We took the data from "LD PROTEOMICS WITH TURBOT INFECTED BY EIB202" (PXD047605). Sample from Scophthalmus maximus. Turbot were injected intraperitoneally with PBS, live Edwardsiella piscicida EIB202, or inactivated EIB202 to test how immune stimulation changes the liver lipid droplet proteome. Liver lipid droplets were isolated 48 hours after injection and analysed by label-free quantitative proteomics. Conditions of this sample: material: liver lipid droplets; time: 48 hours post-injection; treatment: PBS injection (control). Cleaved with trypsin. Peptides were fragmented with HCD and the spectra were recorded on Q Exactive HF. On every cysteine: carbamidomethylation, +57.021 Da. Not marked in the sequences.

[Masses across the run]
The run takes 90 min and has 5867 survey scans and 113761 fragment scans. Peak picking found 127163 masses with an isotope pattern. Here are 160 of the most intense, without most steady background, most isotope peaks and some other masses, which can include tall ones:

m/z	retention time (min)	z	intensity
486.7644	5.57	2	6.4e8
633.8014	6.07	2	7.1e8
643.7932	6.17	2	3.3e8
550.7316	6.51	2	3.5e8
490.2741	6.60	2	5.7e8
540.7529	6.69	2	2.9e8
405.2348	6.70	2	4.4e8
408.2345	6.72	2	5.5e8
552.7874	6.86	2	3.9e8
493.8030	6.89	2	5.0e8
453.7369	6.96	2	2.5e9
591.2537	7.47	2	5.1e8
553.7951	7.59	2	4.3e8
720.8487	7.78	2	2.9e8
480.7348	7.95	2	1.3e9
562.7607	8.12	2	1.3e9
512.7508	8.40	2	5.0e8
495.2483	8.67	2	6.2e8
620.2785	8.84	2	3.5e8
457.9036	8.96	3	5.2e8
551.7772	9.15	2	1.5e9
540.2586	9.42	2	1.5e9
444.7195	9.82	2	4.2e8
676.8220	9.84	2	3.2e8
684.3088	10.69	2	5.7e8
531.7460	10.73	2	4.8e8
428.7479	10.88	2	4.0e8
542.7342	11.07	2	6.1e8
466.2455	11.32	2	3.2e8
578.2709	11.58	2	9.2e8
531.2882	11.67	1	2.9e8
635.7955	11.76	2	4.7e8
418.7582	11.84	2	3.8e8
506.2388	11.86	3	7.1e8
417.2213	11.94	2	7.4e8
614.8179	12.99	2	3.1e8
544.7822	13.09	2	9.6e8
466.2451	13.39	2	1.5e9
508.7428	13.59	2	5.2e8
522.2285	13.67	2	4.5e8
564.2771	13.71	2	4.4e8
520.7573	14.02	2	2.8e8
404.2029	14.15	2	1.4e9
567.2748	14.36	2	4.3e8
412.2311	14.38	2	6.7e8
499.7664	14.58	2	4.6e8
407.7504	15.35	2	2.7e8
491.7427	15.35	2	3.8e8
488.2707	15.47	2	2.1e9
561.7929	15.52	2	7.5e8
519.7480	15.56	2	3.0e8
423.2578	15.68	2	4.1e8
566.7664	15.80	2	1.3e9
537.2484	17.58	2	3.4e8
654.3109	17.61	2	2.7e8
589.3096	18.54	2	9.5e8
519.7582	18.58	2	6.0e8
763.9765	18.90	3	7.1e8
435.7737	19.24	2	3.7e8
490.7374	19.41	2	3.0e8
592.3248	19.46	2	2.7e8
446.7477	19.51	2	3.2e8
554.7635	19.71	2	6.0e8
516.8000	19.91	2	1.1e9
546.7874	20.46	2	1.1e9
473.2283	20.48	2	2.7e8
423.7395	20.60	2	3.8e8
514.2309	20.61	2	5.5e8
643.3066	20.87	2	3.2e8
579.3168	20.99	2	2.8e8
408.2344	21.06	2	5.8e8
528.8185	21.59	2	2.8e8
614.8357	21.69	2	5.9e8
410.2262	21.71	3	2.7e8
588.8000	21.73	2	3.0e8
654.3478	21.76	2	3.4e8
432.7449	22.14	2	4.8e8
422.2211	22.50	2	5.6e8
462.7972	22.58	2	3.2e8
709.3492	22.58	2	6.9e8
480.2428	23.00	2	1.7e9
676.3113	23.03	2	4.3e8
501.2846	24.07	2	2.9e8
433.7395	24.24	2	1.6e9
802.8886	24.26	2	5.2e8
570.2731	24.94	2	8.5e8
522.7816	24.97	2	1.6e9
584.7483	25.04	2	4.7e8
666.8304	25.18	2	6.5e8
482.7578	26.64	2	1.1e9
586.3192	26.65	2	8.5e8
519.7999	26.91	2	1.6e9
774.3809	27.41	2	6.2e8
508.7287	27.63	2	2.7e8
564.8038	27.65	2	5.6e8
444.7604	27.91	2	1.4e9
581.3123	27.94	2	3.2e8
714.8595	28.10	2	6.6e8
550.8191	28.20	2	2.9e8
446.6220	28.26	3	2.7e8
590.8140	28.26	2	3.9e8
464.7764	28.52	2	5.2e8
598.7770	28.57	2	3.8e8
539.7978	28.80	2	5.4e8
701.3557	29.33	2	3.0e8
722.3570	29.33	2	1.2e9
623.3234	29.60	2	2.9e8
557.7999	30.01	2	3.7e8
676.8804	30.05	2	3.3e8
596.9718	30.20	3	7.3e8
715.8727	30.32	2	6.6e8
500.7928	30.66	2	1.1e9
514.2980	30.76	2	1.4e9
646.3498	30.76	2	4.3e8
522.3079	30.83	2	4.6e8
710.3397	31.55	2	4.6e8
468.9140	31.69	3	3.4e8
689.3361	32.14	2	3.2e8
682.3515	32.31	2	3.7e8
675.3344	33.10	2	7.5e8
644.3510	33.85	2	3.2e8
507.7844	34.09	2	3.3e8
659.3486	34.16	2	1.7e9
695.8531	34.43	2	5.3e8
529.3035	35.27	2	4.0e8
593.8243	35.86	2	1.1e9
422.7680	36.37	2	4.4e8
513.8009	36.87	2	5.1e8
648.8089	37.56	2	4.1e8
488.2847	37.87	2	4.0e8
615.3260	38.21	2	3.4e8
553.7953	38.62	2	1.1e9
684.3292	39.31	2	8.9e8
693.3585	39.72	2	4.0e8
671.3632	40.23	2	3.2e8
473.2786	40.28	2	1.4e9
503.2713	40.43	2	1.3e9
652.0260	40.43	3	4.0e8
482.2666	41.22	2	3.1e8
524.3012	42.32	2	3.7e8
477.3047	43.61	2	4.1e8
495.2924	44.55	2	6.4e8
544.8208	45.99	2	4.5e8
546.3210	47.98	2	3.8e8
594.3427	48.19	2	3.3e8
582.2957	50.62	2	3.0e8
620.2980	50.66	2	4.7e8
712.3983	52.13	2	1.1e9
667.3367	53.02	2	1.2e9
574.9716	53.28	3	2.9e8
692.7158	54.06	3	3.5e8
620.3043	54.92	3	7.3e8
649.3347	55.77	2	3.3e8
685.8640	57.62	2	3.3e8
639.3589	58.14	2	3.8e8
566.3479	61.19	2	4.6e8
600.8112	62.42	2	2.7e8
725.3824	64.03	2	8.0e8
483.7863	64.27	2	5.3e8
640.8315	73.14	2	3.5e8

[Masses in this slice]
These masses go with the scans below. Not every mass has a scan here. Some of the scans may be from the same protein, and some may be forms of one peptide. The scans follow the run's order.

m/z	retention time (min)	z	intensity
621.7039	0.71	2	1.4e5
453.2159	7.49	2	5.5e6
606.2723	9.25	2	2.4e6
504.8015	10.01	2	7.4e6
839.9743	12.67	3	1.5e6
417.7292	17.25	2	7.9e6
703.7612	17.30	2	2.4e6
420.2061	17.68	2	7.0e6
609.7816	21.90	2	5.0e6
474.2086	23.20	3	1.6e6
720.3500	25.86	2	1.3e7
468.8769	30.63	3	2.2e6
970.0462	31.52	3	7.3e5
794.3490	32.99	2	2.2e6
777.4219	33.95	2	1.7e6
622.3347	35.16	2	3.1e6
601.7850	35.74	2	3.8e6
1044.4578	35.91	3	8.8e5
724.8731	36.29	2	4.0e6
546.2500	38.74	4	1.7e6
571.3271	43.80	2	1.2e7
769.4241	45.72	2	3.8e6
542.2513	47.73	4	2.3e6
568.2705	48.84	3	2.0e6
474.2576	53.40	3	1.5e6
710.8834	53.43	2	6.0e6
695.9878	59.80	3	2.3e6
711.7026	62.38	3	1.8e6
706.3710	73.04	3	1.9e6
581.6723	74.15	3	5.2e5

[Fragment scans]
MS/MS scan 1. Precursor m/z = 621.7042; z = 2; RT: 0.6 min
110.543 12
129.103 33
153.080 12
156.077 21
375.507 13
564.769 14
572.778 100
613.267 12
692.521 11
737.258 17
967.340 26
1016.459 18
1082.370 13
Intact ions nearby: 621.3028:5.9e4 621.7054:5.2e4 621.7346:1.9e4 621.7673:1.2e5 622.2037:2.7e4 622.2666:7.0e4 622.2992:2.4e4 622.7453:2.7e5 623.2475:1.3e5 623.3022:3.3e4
ID: CDTEDDCGDR
Probability correct: 90%
Ions assigned: 737.258 is y6, 967.340 is y8, 1082.370 is y9

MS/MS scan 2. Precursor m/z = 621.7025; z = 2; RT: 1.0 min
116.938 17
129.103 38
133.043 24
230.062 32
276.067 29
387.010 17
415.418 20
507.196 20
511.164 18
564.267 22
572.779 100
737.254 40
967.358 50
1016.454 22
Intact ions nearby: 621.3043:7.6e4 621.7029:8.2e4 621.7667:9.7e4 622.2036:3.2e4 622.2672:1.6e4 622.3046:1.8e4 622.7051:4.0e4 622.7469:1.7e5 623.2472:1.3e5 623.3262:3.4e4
ID: CDTEDDCGDR
Probability correct: 80%
Also possible: none of these [20%]
Ions assigned: 133.043 is a1, 276.067 is b2, 507.196 is y4, 737.254 is y6, 967.358 is y8

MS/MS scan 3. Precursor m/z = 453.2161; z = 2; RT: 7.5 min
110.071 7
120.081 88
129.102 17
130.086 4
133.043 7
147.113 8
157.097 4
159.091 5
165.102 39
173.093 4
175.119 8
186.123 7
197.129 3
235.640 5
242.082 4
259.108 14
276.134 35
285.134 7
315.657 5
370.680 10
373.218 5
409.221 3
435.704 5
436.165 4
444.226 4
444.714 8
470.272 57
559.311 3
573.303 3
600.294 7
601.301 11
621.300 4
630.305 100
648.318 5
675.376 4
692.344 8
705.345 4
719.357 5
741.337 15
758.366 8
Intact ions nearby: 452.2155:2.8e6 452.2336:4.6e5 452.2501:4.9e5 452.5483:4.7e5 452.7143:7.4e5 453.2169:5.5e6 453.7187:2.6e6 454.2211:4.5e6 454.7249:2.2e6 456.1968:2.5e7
ID: FQCPPTR
Probability correct: 85%
Also possible: none of these [15%]
Ions assigned: 120.081 is imm. F, 133.043 is imm. C(cam), 175.119 is y1, 235.640 is y4^2, 259.108 is b2-17, 276.134 is b2, 315.657 is y5^2, 370.680 is y6-18^2, 373.218 is y3, 436.165 is b3, 470.272 is y4, 630.305 is y5, 741.337 is y6-17, 758.366 is y6

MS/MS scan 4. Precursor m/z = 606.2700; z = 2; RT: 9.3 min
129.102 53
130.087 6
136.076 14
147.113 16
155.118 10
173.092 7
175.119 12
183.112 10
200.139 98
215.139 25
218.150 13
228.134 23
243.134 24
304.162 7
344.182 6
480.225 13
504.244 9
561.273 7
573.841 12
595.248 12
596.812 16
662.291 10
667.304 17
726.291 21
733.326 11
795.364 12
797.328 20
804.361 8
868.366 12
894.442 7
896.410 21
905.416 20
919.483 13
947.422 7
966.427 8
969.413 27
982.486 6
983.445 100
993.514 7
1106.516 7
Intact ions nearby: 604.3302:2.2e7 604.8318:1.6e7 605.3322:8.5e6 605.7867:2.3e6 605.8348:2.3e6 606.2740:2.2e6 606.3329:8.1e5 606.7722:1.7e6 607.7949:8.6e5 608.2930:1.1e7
ID: IETAAMDGTM[Oxidation]R
Probability correct: 90%
Ions assigned: 175.119 is y1, 215.139 is a2, 243.134 is b2, 344.182 is b3, 480.225 is y4, 595.248 is y5, 662.291 is y6-64, 726.291 is y6, 733.326 is y7-64, 797.328 is y7, 804.361 is y8-64, 868.366 is y8, 905.416 is y9-64, 969.413 is y9
Likely also present: NISTQYAEER (2+, m/z 605.79): 228.134 is b2, 304.162 is y2, 504.244 is y4, 667.304 is y5, 795.364 is y6, 896.410 is y7, 983.445 is y8

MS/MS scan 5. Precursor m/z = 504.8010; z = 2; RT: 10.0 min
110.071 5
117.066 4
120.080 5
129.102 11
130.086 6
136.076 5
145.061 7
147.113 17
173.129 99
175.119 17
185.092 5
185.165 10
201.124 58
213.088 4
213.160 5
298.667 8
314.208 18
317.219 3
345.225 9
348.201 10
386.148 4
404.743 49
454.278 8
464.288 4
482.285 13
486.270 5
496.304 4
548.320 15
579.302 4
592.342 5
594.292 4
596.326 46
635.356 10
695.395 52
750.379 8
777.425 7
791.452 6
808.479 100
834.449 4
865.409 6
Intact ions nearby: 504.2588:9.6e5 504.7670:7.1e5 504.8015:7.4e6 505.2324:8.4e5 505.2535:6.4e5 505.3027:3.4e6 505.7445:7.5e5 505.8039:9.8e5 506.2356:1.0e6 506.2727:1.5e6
ID: TVLVNHGLR
Probability correct: 99%
Ions assigned: 110.071 is imm. H, 173.129 is a2, 175.119 is y1, 185.165 is internal VL-28, 201.124 is b2, 213.160 is internal VL, 298.667 is y5^2, 314.208 is b3, 345.225 is y3, 348.201 is y6^2, 404.743 is y7^2, 454.278 is y8^2, 482.285 is y4, 579.302 is y5-17, 596.326 is y5, 695.395 is y6, 791.452 is y7-17, 808.479 is y7

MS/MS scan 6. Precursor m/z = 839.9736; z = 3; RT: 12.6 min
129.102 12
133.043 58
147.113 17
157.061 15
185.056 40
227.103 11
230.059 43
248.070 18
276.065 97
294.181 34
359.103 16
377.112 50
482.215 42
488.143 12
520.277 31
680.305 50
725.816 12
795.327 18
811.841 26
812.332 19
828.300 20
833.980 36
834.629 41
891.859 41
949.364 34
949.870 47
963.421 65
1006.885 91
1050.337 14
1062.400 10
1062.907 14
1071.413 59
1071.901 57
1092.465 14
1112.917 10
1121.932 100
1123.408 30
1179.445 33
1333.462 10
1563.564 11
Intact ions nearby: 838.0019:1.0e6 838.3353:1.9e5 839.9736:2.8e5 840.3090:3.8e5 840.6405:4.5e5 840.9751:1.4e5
ID: CDTEDDCGDRSDEPADCPEFK
Probability correct: 99%
Ions assigned: 129.102 is y1-18, 133.043 is a1, 147.113 is y1, 227.103 is internal EP, 248.070 is a2, 276.065 is b2, 294.181 is y2, 359.103 is b3-18, 377.112 is b3, 482.215 is y8^2, 488.143 is b4-18, 520.277 is y4, 680.305 is y5, 725.816 is y12^2, 795.327 is y6, 811.841 is y14^2, 833.980 is prec-18^3, 891.859 is y15^2, 949.364 is y16^2, 949.870 is y16^2+i, 963.421 is y8, 1006.885 is y17^2, 1062.400 is y18-18^2, 1062.907 is y18-18^2+i, 1071.413 is y18^2, 1092.465 is y9, 1112.917 is y19-18^2, 1121.932 is y19^2, 1179.445 is y20^2

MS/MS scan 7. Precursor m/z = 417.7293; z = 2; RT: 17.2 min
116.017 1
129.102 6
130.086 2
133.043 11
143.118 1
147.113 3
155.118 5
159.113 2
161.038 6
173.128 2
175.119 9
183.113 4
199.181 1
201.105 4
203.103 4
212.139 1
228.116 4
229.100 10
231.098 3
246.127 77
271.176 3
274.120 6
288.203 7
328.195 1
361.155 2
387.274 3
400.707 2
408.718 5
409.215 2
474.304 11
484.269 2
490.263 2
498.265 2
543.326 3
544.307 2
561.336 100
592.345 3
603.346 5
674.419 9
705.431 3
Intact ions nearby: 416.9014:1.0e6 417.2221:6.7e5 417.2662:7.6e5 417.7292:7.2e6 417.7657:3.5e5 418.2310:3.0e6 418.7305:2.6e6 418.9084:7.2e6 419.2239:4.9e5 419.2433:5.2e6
ID: CISSVLR
Probability correct: 98%
Ions assigned: 133.043 is a1, 175.119 is y1, 246.127 is a2, 271.176 is y2-17, 274.120 is b2, 288.203 is y2, 361.155 is b3, 387.274 is y3, 409.215 is prec-17^2, 474.304 is y4, 543.326 is y5-18, 544.307 is y5-17, 561.336 is y5, 674.419 is y6

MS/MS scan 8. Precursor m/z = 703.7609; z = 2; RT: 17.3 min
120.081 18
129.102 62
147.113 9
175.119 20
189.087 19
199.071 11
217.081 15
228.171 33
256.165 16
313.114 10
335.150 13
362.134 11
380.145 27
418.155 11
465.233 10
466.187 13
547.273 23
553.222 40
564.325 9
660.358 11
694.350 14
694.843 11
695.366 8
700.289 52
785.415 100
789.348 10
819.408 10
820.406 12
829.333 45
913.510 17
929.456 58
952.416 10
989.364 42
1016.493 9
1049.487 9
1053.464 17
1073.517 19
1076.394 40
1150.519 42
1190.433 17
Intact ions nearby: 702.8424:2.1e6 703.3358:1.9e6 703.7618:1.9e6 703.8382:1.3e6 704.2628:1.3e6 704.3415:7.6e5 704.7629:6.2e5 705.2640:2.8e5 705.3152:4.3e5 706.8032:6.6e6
ID: DTNSCEFSMCR
Probability correct: 99%
Ions assigned: 120.081 is imm. F, 175.119 is y1, 189.087 is a2, 199.071 is b2-18, 217.081 is b2, 313.114 is b3-18, 335.150 is y2, 418.155 is b4, 466.187 is y3, 553.222 is y4, 700.289 is y5, 829.333 is y6, 989.364 is y7, 1076.394 is y8, 1190.433 is y9

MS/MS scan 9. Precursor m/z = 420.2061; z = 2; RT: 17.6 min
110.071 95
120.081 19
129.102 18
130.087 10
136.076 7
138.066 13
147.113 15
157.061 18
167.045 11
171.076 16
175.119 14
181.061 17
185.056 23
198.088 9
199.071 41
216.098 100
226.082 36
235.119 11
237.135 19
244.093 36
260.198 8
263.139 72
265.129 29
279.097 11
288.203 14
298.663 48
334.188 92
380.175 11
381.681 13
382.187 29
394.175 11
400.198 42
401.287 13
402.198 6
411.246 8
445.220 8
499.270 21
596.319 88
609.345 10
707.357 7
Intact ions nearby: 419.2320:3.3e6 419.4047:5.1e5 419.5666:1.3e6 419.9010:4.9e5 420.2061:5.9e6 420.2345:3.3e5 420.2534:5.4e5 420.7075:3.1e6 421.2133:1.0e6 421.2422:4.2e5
ID: NEPVHPF
Probability correct: 95%
Ions assigned: 110.071 is imm. H, 120.081 is imm. F, 216.098 is a2, 226.082 is b2-18, 235.119 is internal HP, 237.135 is internal VH, 244.093 is b2, 263.139 is y2, 298.663 is y5^2, 334.188 is internal PVH, 382.187 is y3-18, 400.198 is y3, 499.270 is y4, 596.319 is y5, 707.357 is y6-18

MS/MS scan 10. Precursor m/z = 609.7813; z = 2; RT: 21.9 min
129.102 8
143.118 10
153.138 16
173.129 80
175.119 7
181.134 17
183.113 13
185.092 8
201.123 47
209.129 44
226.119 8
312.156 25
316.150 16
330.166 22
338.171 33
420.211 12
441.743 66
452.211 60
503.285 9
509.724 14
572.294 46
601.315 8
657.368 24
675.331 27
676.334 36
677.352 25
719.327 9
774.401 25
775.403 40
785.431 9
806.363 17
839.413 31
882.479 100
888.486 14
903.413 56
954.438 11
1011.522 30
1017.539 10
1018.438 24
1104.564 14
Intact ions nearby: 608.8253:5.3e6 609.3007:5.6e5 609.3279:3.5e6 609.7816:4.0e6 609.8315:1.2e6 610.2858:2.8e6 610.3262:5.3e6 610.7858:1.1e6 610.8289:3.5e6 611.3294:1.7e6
ID: SLDPSM[Oxidation]PNWR
Probability correct: 99%
Ions assigned: 173.129 is a2, 175.119 is y1, 183.113 is b2-18, 201.123 is b2, 316.150 is b3, 420.211 is y7-64^2, 452.211 is y7^2, 509.724 is y8^2, 572.294 is y4, 719.327 is y5, 806.363 is y6, 839.413 is y7-64, 903.413 is y7, 954.438 is y8-64, 1018.438 is y8

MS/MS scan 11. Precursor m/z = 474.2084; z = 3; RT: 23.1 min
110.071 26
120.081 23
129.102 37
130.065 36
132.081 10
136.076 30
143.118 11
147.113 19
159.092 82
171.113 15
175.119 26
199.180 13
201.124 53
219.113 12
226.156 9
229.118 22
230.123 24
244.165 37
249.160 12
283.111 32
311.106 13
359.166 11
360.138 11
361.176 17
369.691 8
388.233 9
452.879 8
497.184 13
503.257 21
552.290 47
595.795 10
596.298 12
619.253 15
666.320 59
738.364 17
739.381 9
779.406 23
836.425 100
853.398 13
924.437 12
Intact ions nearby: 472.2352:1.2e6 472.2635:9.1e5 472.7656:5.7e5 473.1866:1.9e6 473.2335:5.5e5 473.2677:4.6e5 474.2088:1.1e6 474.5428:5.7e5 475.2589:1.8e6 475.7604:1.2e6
ID: M[Oxidation]YWADWGNHPK
Probability correct: 99%
Ions assigned: 110.071 is imm. H, 129.102 is y1-18, 136.076 is imm. Y, 147.113 is y1, 159.092 is imm. W, 226.156 is y2-18, 244.165 is y2, 283.111 is a2, 311.106 is b2, 361.176 is y6-17^2, 369.691 is y6^2, 452.879 is prec-64^3, 497.184 is b3, 552.290 is y5, 619.253 is b5-64, 738.364 is y6, 853.398 is y7, 924.437 is y8

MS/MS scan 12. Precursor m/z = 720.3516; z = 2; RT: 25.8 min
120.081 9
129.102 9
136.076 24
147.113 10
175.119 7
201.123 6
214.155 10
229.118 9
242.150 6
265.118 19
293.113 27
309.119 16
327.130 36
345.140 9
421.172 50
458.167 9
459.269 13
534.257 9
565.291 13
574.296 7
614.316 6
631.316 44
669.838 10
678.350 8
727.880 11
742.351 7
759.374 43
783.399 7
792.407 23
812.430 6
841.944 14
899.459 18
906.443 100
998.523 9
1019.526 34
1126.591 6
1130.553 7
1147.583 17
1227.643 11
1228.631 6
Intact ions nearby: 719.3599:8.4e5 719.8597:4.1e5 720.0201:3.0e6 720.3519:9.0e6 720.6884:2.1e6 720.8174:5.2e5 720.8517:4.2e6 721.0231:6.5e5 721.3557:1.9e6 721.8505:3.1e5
ID: YEQIFQGDANVR
Probability correct: 99%
Ions assigned: 120.081 is imm. F, 136.076 is imm. Y, 175.119 is y1, 214.155 is internal QI-28, 242.150 is internal QI, 265.118 is a2, 293.113 is b2, 421.172 is b3, 459.269 is y4, 534.257 is b4, 565.291 is y10-18^2, 574.296 is y5, 631.316 is y6, 742.351 is y7-17, 759.374 is y7, 906.443 is y8, 1019.526 is y9, 1130.553 is y10-17, 1147.583 is y10

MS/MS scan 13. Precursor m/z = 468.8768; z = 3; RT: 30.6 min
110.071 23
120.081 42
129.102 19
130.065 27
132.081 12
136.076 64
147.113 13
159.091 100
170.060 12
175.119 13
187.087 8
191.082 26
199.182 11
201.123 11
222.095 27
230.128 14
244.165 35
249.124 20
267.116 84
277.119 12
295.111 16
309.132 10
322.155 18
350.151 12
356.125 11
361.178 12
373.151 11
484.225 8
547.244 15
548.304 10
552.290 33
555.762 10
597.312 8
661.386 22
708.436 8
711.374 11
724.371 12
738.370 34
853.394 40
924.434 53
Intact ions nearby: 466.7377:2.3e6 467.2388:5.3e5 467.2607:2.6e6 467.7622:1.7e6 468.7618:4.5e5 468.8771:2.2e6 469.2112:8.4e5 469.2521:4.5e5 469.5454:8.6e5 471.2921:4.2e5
Relative to scan 11, the neutral mass is about 15.99 Da lighter. Shared peaks include scan 11's y1, y2, y5, y6, y7 and y8. Shifted by that mass: scan 11's b2 to 295.111.
ID: MYWADWGNHPK
Probability correct: 99%
Ions assigned: 110.071 is imm. H, 129.102 is y1-18, 136.076 is imm. Y, 147.113 is y1, 159.091 is imm. W, 244.165 is y2, 267.116 is a2, 295.111 is b2, 309.132 is internal GNH, 322.155 is internal YW-28, 350.151 is internal YW, 361.178 is y6-17^2, 373.151 is internal WAD, 547.244 is y9-17^2, 552.290 is y5, 555.762 is y9^2, 738.370 is y6, 853.394 is y7, 924.434 is y8

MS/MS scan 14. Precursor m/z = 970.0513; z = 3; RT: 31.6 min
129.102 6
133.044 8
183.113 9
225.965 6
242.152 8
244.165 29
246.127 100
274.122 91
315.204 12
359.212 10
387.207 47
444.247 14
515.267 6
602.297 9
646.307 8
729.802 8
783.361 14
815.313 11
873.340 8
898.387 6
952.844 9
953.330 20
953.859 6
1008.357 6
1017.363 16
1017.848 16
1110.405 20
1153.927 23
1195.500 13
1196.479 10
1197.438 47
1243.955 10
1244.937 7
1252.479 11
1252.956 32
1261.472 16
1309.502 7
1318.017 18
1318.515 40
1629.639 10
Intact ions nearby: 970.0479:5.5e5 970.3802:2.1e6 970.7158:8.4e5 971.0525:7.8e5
ID: CLIQSSWECDGDFDCHDHSDEAPK
Probability correct: 99%
Ions assigned: 129.102 is y1-18, 133.044 is a1, 242.152 is internal IQ, 244.165 is y2, 246.127 is a2, 274.122 is b2, 315.204 is y3, 359.212 is a3, 387.207 is b3, 444.247 is y4, 515.267 is b4, 602.297 is b5, 646.307 is y6, 783.361 is y7, 815.313 is y14^2, 898.387 is y8, 952.844 is y16^2, 1008.357 is y17-18^2, 1017.363 is y17^2, 1110.405 is y18^2, 1153.927 is y19^2, 1195.500 is y10, 1197.438 is y20^2, 1252.479 is y21-18^2, 1252.956 is y21-17^2, 1261.472 is y21^2, 1309.502 is y22-17^2, 1318.017 is y22^2, 1318.515 is b11-18, 1629.639 is y14

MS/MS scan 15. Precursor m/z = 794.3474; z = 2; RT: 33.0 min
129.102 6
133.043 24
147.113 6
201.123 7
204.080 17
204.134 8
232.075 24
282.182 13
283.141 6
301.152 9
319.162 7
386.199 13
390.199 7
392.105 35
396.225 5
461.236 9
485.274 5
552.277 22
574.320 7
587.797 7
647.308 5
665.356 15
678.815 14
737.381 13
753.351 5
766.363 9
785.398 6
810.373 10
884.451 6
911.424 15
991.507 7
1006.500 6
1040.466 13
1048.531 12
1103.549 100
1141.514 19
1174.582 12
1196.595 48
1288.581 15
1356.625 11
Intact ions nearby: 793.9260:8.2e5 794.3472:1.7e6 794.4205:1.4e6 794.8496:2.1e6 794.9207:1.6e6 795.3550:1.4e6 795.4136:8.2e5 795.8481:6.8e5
ID: CACPTNFYLAADGK
Probability correct: 99%
Ions assigned: 129.102 is y1-18, 133.043 is a1, 147.113 is y1, 204.080 is a2, 204.134 is y2, 232.075 is b2, 301.152 is y3-18, 319.162 is y3, 390.199 is y4, 392.105 is b3, 461.236 is y5, 574.320 is y6, 678.815 is y12^2, 737.381 is y7, 884.451 is y8, 1196.595 is y11, 1356.625 is y12

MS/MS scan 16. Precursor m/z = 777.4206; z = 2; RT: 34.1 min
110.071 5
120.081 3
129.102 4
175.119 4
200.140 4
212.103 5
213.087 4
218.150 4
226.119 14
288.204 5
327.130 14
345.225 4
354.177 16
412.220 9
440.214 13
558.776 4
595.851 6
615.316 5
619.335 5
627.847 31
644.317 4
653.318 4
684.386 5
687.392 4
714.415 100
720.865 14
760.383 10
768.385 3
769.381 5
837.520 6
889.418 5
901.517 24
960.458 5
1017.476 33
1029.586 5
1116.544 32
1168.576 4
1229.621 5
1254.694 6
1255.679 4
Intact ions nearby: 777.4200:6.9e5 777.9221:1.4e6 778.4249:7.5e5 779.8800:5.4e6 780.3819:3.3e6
ID: ADIPQQPM[Oxidation]GIVAVAK
Probability correct: 90%
Ions assigned: 129.102 is y1-18, 200.140 is y2-18, 218.150 is y2, 595.851 is y12-64^2, 619.335 is y12-17^2, 627.847 is y12^2, 653.318 is b6, 684.386 is y13^2, 837.520 is y9-64, 901.517 is y9, 1029.586 is y10, 1254.694 is y12

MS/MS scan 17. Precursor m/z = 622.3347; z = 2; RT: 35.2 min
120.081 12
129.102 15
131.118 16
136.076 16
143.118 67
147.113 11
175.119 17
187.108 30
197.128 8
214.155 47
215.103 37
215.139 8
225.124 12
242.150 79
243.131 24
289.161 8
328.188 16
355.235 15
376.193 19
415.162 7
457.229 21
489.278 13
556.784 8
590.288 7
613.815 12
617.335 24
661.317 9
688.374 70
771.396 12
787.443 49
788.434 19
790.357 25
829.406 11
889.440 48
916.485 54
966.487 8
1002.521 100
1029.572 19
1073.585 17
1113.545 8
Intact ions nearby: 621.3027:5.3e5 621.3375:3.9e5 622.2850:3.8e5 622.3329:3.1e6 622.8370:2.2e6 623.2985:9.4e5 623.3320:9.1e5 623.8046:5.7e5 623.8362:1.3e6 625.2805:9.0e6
ID: DVIEVAQISGGR
Probability correct: 99%
Ions assigned: 175.119 is y1, 187.108 is a2, 215.103 is b2, 289.161 is y3, 328.188 is b3, 376.193 is y4, 457.229 is b4, 489.278 is y5, 617.335 is y6, 688.374 is y7, 787.443 is y8, 916.485 is y9, 1029.572 is y10

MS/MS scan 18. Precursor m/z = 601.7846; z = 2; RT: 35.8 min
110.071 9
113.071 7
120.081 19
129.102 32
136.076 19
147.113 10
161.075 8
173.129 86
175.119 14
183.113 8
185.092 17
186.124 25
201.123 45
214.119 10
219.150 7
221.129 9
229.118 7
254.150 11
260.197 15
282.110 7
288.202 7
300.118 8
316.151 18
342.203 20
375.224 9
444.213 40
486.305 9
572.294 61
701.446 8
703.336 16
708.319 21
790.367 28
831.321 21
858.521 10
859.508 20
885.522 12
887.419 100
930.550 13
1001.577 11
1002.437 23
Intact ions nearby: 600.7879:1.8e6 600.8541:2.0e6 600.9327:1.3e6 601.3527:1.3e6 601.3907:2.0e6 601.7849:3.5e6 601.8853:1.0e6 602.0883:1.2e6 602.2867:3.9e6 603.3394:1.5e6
Against scan 10, the neutral mass is about 15.99 Da lighter. Recurring here: scan 10's b2, b3, y1 and y4. Moved by the same mass, divided by the ion's charge: scan 10's y5 to 703.336, y6 to 790.367, y7 to 887.419, y7^2 to 444.213.
ID: SLDPSMPNWR
Probability correct: 99%
Ions assigned: 173.129 is a2, 175.119 is y1, 183.113 is b2-18, 185.092 is internal PS, 201.123 is b2, 229.118 is internal LD, 282.110 is internal DPS-18, 300.118 is internal DPS, 316.151 is b3, 444.213 is y7^2, 572.294 is y4, 703.336 is y5, 790.367 is y6, 887.419 is y7

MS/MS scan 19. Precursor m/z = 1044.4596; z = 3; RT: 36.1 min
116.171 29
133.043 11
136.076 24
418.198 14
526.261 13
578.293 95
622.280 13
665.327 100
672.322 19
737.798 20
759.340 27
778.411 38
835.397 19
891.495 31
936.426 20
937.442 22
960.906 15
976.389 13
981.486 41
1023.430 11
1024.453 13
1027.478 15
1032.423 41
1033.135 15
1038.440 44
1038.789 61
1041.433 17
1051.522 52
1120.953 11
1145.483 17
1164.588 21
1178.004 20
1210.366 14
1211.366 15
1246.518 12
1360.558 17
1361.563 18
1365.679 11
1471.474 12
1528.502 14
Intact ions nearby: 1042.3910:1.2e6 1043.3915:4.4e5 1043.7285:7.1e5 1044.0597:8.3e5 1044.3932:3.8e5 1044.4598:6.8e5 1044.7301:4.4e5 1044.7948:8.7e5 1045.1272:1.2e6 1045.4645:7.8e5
ID: QPEVADHPCQTNN[Deamidated]GGCSNLCLLSPGGGYK
Probability correct: 75%
Also possible: QPEVADHPCQTN[Deamidated]NGGCSNLCLLSPGGGYK [15%]; none of these [10%]
The doubt is over which residue is modified.
Ions assigned (top candidate): 133.043 is imm. C(cam), 136.076 is imm. Y, 526.261 is y10^2, 578.293 is y6, 622.280 is b6-18, 665.327 is y7, 737.798 is b13-18^2, 759.340 is b7-18, 778.411 is y8, 891.495 is y9, 1032.423 is b19-17^2, 1038.440 is prec-18^3, 1038.789 is prec-17^3, 1051.522 is y10, 1120.953 is b20^2, 1145.483 is b10-17, 1164.588 is y11, 1178.004 is y22^2, 1246.518 is y23^2, 1360.558 is b12-17, 1361.563 is b12-17+i, 1365.679 is y13

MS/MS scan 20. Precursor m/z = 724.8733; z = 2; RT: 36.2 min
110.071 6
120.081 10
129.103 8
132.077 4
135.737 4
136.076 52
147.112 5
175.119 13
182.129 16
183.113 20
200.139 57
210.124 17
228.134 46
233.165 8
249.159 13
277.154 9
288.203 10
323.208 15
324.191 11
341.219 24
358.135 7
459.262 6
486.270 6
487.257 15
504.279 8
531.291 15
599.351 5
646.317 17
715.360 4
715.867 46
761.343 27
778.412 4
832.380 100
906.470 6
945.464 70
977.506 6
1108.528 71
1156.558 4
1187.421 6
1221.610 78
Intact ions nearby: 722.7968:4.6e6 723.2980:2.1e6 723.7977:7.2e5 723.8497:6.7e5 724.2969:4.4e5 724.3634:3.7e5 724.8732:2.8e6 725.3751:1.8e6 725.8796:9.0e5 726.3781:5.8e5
ID: QVLYIADDNEIR
Probability correct: 99%
Ions assigned: 136.076 is imm. Y, 175.119 is y1, 200.139 is a2, 210.124 is b2-18, 228.134 is b2, 249.159 is internal LY-28, 277.154 is internal LY, 288.203 is y2, 323.208 is b3-18, 324.191 is b3-17, 341.219 is b3, 486.270 is b4-18, 487.257 is b4-17, 504.279 is b4, 531.291 is y4, 599.351 is b5-18, 646.317 is y5, 715.867 is prec-18^2, 761.343 is y6, 832.380 is y7, 945.464 is y8, 1108.528 is y9, 1221.610 is y10

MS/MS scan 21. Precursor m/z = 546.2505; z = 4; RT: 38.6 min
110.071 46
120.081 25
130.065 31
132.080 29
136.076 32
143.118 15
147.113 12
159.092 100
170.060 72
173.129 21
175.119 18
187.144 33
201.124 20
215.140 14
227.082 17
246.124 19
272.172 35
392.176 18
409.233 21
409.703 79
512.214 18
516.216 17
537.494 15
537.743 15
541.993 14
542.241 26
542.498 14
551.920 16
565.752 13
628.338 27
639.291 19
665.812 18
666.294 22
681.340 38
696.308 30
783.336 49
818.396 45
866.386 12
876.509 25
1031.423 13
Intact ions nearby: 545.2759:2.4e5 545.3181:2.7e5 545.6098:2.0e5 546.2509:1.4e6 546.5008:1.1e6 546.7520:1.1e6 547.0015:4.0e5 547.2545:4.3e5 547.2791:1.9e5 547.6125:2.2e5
ID: WGAVDWHTVVTM[Oxidation]SGDDHPR
Probability correct: 99%
Ions assigned: 110.071 is imm. H, 159.092 is imm. W, 175.119 is y1, 272.172 is y2, 392.176 is y7^2, 409.233 is y3, 516.216 is y9^2, 541.993 is prec-17^4, 542.241 is prec-17^4+i, 551.920 is y14^3, 565.752 is y10^2, 639.291 is y5, 665.812 is y12^2, 696.308 is y6, 783.336 is y7, 1031.423 is y9

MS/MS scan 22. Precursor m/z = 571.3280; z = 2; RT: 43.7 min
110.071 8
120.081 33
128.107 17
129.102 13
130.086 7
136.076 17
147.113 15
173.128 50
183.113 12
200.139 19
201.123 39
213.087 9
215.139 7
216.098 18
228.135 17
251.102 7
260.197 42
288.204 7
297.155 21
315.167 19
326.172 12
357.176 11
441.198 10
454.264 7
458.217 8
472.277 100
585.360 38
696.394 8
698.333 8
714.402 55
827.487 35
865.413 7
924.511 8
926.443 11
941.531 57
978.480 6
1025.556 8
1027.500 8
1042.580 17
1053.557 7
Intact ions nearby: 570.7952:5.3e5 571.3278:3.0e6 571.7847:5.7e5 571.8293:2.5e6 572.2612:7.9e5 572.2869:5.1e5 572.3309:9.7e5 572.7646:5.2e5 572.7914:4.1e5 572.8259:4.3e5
ID: VTNLEIPDLK
Probability correct: 99%
Ions assigned: 129.102 is y1-18, 130.086 is y1-17, 147.113 is y1, 173.128 is a2, 183.113 is b2-18, 200.139 is internal NL-28, 201.123 is b2, 213.087 is internal PD, 216.098 is internal TN, 228.135 is internal NL, 260.197 is y2, 297.155 is b3-18, 315.167 is b3, 326.172 is internal IPD, 357.176 is internal NLE, 454.264 is y4-18, 472.277 is y4, 585.360 is y5, 696.394 is y6-18, 714.402 is y6, 827.487 is y7, 924.511 is y8-17, 941.531 is y8, 1025.556 is y9-17, 1042.580 is y9

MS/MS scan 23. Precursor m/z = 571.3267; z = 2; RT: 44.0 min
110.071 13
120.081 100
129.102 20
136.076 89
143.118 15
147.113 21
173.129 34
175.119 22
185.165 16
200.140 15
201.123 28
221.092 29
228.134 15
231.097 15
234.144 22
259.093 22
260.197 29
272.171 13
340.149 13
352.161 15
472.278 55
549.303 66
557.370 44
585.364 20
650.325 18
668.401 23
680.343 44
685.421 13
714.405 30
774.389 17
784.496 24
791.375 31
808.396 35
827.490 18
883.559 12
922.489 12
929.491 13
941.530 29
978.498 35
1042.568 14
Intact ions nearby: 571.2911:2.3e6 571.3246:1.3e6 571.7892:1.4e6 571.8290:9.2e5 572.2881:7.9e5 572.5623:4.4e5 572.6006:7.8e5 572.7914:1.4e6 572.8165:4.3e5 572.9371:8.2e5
Same precursor as scan 22 and at about the same time. Recurring here: that scan's y1, y2, y4, y5, y6, y7, y8 and y9.
ID: VTNLEIPDLK
Probability correct: 99%
Ions assigned: 129.102 is y1-18, 147.113 is y1, 173.129 is a2, 201.123 is b2, 260.197 is y2, 472.278 is y4, 585.364 is y5, 714.405 is y6, 827.490 is y7, 941.530 is y8, 1042.568 is y9

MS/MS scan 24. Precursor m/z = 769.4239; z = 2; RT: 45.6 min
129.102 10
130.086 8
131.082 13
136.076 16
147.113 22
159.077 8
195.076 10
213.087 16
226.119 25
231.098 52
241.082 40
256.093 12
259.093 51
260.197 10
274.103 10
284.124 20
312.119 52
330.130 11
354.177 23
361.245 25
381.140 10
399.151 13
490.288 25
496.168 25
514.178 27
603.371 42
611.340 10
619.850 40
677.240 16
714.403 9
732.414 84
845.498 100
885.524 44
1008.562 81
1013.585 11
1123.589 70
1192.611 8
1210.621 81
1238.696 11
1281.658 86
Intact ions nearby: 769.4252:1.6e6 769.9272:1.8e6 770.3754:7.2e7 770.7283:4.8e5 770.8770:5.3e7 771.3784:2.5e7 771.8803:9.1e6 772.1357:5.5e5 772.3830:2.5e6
Relative to scan 16, the neutral mass is about 15.99 Da lighter. Moved by the same mass, divided by the ion's charge: that scan's y9 to 885.524, y10 to 1013.585, y12 to 1238.696, y12^2 to 619.850.
ID: ADIPQQPMGIVAVAK
Probability correct: 90%
Ions assigned: 129.102 is y1-18, 130.086 is y1-17, 147.113 is y1, 159.077 is a2, 611.340 is y12-17^2, 619.850 is y12^2, 885.524 is y9, 1013.585 is y10, 1238.696 is y12
Likely also present: EEASDYLELETIK (2+, m/z 770.38): 259.093 is b2, 260.197 is y2, 330.130 is b3, 361.245 is y3, 490.288 is y4, 603.371 is y5, 732.414 is y6, 845.498 is y7, 1008.562 is y8, 1123.589 is y9, 1210.621 is y10, 1281.658 is y11

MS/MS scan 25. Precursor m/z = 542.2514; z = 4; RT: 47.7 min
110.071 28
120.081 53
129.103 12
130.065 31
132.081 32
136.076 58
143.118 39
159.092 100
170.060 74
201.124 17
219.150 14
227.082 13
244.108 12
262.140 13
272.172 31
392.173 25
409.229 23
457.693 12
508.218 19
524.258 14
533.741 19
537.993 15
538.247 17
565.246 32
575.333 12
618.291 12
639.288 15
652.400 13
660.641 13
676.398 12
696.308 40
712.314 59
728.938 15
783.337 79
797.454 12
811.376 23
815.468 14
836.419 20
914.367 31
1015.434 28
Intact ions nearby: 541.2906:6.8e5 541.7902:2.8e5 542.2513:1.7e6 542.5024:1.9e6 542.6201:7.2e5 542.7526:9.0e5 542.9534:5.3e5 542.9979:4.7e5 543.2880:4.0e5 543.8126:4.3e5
Compared with scan 21, this peptide measures about 16.00 Da lighter. The peaks in common include that scan's y2, y3, y5, y6, y7 and y7^2. Shifted by that mass, divided by the ion's charge: scan 21's y9 to 1015.434, y9^2 to 508.218.
ID: WGAVDWHTVVTMSGDDHPR
Probability correct: 99%
Ions assigned: 110.071 is imm. H, 159.092 is imm. W, 201.124 is internal TV, 244.108 is b2, 272.172 is y2, 392.173 is y7^2, 409.229 is y3, 457.693 is y8^2, 508.218 is y9^2, 524.258 is y4, 537.993 is prec-17^4, 538.247 is prec-17^4+i, 639.288 is y5, 660.641 is y18^3, 696.308 is y6, 783.337 is y7, 1015.434 is y9
Likely also present: EKPLALYVFTSDDK (3+, m/z 542.62): 262.140 is y2, 565.246 is y5, 652.400 is b6, 712.314 is y6, 815.468 is b7

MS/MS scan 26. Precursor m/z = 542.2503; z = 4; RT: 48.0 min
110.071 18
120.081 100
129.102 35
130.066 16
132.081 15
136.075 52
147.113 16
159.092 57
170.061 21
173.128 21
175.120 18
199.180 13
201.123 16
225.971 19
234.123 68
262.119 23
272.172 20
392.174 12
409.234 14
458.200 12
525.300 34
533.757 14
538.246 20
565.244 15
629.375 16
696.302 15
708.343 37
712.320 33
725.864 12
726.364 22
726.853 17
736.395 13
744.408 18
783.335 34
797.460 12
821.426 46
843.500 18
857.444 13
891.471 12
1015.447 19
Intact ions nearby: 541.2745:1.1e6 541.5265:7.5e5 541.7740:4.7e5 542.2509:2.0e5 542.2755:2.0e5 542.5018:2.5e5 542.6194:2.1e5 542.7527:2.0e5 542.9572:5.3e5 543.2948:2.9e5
The same precursor as scan 25 and at about the same time. Recurring here: that scan's y2, y3, y6, y7 and y7^2.
ID: WGAVDWHTVVTMSGDDHPR
Probability correct: 90%
Ions assigned: 110.071 is imm. H, 159.092 is imm. W, 175.120 is y1, 272.172 is y2, 392.174 is y7^2, 409.234 is y3, 538.246 is internal VDWH, 696.302 is y6, 726.853 is b13-18^2, 783.335 is y7

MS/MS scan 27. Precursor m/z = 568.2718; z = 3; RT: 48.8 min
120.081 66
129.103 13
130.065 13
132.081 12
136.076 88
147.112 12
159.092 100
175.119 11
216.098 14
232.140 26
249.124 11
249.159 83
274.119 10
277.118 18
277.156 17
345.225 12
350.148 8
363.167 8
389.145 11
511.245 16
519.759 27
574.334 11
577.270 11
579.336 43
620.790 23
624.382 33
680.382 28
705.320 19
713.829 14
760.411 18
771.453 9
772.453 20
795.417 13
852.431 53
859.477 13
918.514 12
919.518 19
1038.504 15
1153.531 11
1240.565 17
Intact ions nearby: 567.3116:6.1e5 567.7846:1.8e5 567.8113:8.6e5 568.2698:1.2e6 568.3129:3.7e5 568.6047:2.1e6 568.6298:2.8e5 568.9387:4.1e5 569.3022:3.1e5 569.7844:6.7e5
ID: LYWSDWGDTPHIGR
Probability correct: 99%
Ions assigned: 136.076 is imm. Y, 159.092 is imm. W, 175.119 is y1, 232.140 is y2, 249.159 is a2, 274.119 is internal WS, 277.156 is b2, 345.225 is y3, 350.148 is internal YW, 389.145 is internal WSD, 511.245 is y9-17^2, 519.759 is y9^2, 577.270 is y10^2, 579.336 is y5, 620.790 is y11^2, 680.382 is y6, 705.320 is y12-17^2, 713.829 is y12^2, 795.417 is y7, 852.431 is y8, 1038.504 is y9, 1153.531 is y10, 1240.565 is y11

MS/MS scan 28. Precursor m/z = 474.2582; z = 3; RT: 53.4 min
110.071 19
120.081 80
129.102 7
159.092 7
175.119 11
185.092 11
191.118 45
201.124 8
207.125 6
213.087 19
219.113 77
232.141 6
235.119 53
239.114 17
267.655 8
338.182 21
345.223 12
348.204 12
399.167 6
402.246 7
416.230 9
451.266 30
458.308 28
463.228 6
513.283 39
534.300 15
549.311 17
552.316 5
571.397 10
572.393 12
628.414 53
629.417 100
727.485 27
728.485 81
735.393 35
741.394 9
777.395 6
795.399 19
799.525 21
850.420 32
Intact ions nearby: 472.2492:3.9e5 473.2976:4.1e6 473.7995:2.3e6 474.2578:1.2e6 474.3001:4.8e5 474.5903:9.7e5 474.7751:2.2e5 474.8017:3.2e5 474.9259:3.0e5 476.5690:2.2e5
ID: HTVLTQDIPHIF
Probability correct: 99%
Ions assigned: 110.071 is imm. H, 120.081 is imm. F, 239.114 is b2, 267.655 is b5-18^2, 338.182 is b3, 348.204 is internal IPH, 416.230 is y3, 451.266 is b4, 463.228 is internal DIPH, 513.283 is y4, 534.300 is b5-18, 552.316 is b5, 741.394 is y6, 777.395 is b7-18, 795.399 is b7

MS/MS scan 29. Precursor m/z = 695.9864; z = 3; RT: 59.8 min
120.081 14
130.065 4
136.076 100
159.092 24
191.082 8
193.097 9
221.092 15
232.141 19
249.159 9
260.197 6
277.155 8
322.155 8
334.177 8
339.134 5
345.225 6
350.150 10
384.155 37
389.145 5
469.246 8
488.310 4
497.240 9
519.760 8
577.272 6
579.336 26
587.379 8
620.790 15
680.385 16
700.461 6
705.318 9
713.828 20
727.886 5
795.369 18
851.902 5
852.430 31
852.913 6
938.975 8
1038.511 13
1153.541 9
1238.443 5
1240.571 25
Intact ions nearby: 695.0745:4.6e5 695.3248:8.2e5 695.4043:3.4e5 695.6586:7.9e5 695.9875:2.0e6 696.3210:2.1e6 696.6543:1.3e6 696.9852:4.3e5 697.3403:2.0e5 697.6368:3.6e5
Compared with scan 27, the neutral mass is about 383.14 Da heavier. Recurring here: that scan's y8, y9, y9^2, y10, y10^2, y11, y11^2 and y12^2.
ID: YGYLYWSDWGDTPHIGR
Probability correct: 99%
Ions assigned: 136.076 is imm. Y, 159.092 is imm. W, 193.097 is a2, 221.092 is b2, 232.141 is y2, 249.159 is internal YL-28, 277.155 is internal YL, 322.155 is internal YW-28, 334.177 is internal GYL, 345.225 is y3, 350.150 is internal YW, 384.155 is b3, 389.145 is internal WSD, 469.246 is a4, 497.240 is b4, 519.760 is y9^2, 577.272 is y10^2, 579.336 is y5, 620.790 is y11^2, 680.385 is y6, 705.318 is y12-17^2, 713.828 is y12^2, 851.902 is y14^2, 852.430 is y8, 1038.511 is y9, 1153.541 is y10, 1240.571 is y11

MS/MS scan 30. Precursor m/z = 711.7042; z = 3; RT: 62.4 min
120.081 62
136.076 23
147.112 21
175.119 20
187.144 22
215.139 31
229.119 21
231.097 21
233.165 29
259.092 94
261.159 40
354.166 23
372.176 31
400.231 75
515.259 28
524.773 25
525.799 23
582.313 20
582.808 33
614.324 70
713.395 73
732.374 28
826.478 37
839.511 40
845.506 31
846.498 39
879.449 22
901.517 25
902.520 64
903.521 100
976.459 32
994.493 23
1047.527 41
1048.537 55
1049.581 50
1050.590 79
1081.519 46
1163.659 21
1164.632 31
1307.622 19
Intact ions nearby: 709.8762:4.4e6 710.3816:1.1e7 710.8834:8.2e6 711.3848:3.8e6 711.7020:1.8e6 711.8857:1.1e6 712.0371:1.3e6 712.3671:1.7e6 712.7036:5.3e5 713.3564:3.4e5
ID: TLISGM[Oxidation]IDEPYAIVVDPQR
Probability correct: 90%
Ions assigned: 136.076 is imm. Y, 175.119 is y1, 187.144 is a2, 215.139 is b2, 400.231 is y3, 515.259 is y4, 614.324 is y5, 713.395 is y6, 826.478 is y7, 976.459 is b9, 1307.622 is b12

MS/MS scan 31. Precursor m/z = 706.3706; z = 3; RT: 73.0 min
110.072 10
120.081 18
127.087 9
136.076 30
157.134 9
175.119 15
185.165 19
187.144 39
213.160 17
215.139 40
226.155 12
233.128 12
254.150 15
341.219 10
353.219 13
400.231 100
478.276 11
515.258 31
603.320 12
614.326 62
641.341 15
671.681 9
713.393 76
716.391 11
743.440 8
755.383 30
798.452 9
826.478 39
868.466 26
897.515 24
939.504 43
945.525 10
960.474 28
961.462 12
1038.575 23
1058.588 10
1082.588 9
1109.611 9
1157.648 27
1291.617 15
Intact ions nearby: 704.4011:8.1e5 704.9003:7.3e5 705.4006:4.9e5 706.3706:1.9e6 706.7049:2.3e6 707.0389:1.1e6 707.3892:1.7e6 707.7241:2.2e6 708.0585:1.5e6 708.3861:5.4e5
Relative to scan 30, the neutral mass is about 16.00 Da lighter. Recurring here: that scan's b2, y1, y3, y4, y5, y6 and y7. Moved by the same mass: that scan's b9 to 960.474, b12 to 1291.617.
ID: TLISGMIDEPYAIVVDPQR
Probability correct: 99%
Ions assigned: 136.076 is imm. Y, 175.119 is y1, 185.165 is internal IV-28, 187.144 is a2, 213.160 is internal IV, 215.139 is b2, 400.231 is y3, 515.258 is y4, 603.320 is b6, 614.326 is y5, 713.393 is y6, 826.478 is y7, 897.515 is y8, 960.474 is b9, 1291.617 is b12

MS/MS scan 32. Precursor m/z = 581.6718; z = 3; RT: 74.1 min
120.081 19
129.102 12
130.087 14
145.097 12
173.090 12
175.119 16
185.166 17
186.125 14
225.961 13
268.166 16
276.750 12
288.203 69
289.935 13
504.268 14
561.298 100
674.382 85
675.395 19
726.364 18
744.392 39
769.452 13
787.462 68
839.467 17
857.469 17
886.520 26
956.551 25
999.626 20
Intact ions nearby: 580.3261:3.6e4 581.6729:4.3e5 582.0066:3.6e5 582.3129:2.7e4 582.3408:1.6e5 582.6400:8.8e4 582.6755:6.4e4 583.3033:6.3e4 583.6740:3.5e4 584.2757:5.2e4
ID: ATLTGSNVLVIIGTDIR
Probability correct: 99%
Ions assigned: 145.097 is a2, 173.090 is b2, 175.119 is y1, 268.166 is b3-18, 288.203 is y2, 504.268 is y4, 561.298 is y5, 674.382 is y6, 726.364 is b8-18, 744.392 is b8, 769.452 is y7-18, 787.462 is y7, 839.467 is b9-18, 857.469 is b9, 886.520 is y8, 956.551 is b10, 999.626 is y9

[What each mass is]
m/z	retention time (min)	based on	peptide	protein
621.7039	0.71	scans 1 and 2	CDTEDDCGDR	EGF-like domain-containing protein (A0A2U9BGW7)
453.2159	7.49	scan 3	FQCPPTR	EGF-like domain-containing protein (A0A2U9BGW7)
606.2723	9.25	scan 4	IETAAMDGTM[Oxidation]R	EGF-like domain-containing protein (A0A2U9BGW7)
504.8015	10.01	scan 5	TVLVNHGLR	EGF-like domain-containing protein (A0A2U9BGW7)
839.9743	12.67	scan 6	CDTEDDCGDRSDEPADCPEFK	EGF-like domain-containing protein (A0A2U9BGW7)
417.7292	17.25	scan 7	CISSVLR	EGF-like domain-containing protein (A0A2U9BGW7)
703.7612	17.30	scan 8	DTNSCEFSMCR	EGF-like domain-containing protein (A0A2U9BGW7)
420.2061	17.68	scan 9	NEPVHPF	EGF-like domain-containing protein (A0A2U9BGW7)
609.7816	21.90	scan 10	SLDPSM[Oxidation]PNWR	EGF-like domain-containing protein (A0A2U9BGW7)
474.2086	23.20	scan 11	M[Oxidation]YWADWGNHPK	EGF-like domain-containing protein (A0A2U9BGW7)
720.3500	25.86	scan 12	YEQIFQGDANVR	EGF-like domain-containing protein (A0A2U9BGW7)
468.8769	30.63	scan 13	MYWADWGNHPK	EGF-like domain-containing protein (A0A2U9BGW7)
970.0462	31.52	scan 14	CLIQSSWECDGDFDCHDHSDEAPK	EGF-like domain-containing protein (A0A2U9BGW7)
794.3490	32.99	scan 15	CACPTNFYLAADGK	EGF-like domain-containing protein (A0A2U9BGW7)
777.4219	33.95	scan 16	ADIPQQPM[Oxidation]GIVAVAK	EGF-like domain-containing protein (A0A2U9BGW7)
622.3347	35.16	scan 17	DVIEVAQISGGR	EGF-like domain-containing protein (A0A2U9BGW7)
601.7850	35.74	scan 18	SLDPSMPNWR	EGF-like domain-containing protein (A0A2U9BGW7)
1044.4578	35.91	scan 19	QPEVADHPCQTNN[Deamidated]GGCSNLCLLSPGGGYK (site uncertain)	EGF-like domain-containing protein (A0A2U9BGW7)
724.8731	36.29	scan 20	QVLYIADDNEIR	EGF-like domain-containing protein (A0A2U9BGW7)
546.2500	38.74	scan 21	WGAVDWHTVVTM[Oxidation]SGDDHPR	EGF-like domain-containing protein (A0A2U9BGW7)
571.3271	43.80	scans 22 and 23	VTNLEIPDLK	EGF-like domain-containing protein (A0A2U9BGW7)
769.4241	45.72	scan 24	ADIPQQPMGIVAVAK	EGF-like domain-containing protein (A0A2U9BGW7)
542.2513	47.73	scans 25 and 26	WGAVDWHTVVTMSGDDHPR	EGF-like domain-containing protein (A0A2U9BGW7)
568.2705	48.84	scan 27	LYWSDWGDTPHIGR	EGF-like domain-containing protein (A0A2U9BGW7)
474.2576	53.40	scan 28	HTVLTQDIPHIF	EGF-like domain-containing protein (A0A2U9BGW7)
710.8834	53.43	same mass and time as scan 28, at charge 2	HTVLTQDIPHIF	EGF-like domain-containing protein (A0A2U9BGW7)
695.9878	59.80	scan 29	YGYLYWSDWGDTPHIGR	EGF-like domain-containing protein (A0A2U9BGW7)
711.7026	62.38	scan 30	TLISGM[Oxidation]IDEPYAIVVDPQR	EGF-like domain-containing protein (A0A2U9BGW7)
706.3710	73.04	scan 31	TLISGMIDEPYAIVVDPQR	EGF-like domain-containing protein (A0A2U9BGW7)
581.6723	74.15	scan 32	ATLTGSNVLVIIGTDIR	EGF-like domain-containing protein (A0A2U9BGW7)

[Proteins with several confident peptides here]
- Scans 1, 3, 4, 5, 6, 7, 8, 9, 10, 11, 12, 13, 14, 15, 16, 17, 18, 19, 20, 21, 22, 23, 24, 25, 26, 27, 28, 29, 30, 31 and 32: 24 peptides of EGF-like domain-containing protein (SMAX5B_014046, A0A2U9BGW7). These scans cover residues 2327-2345, 2371-2387, 2427-2433, 2468-2493, 2880-2903, 3146-3154, 3165-3181, 3233-3244, 3295-3337, 3362-3382, 3544-3550, 3602-3608, 3718-3751, 3799-3808, 3830-3841, 3845-3863 and 3866-3887 of its 4417 residues. Scan 2 may belong here too.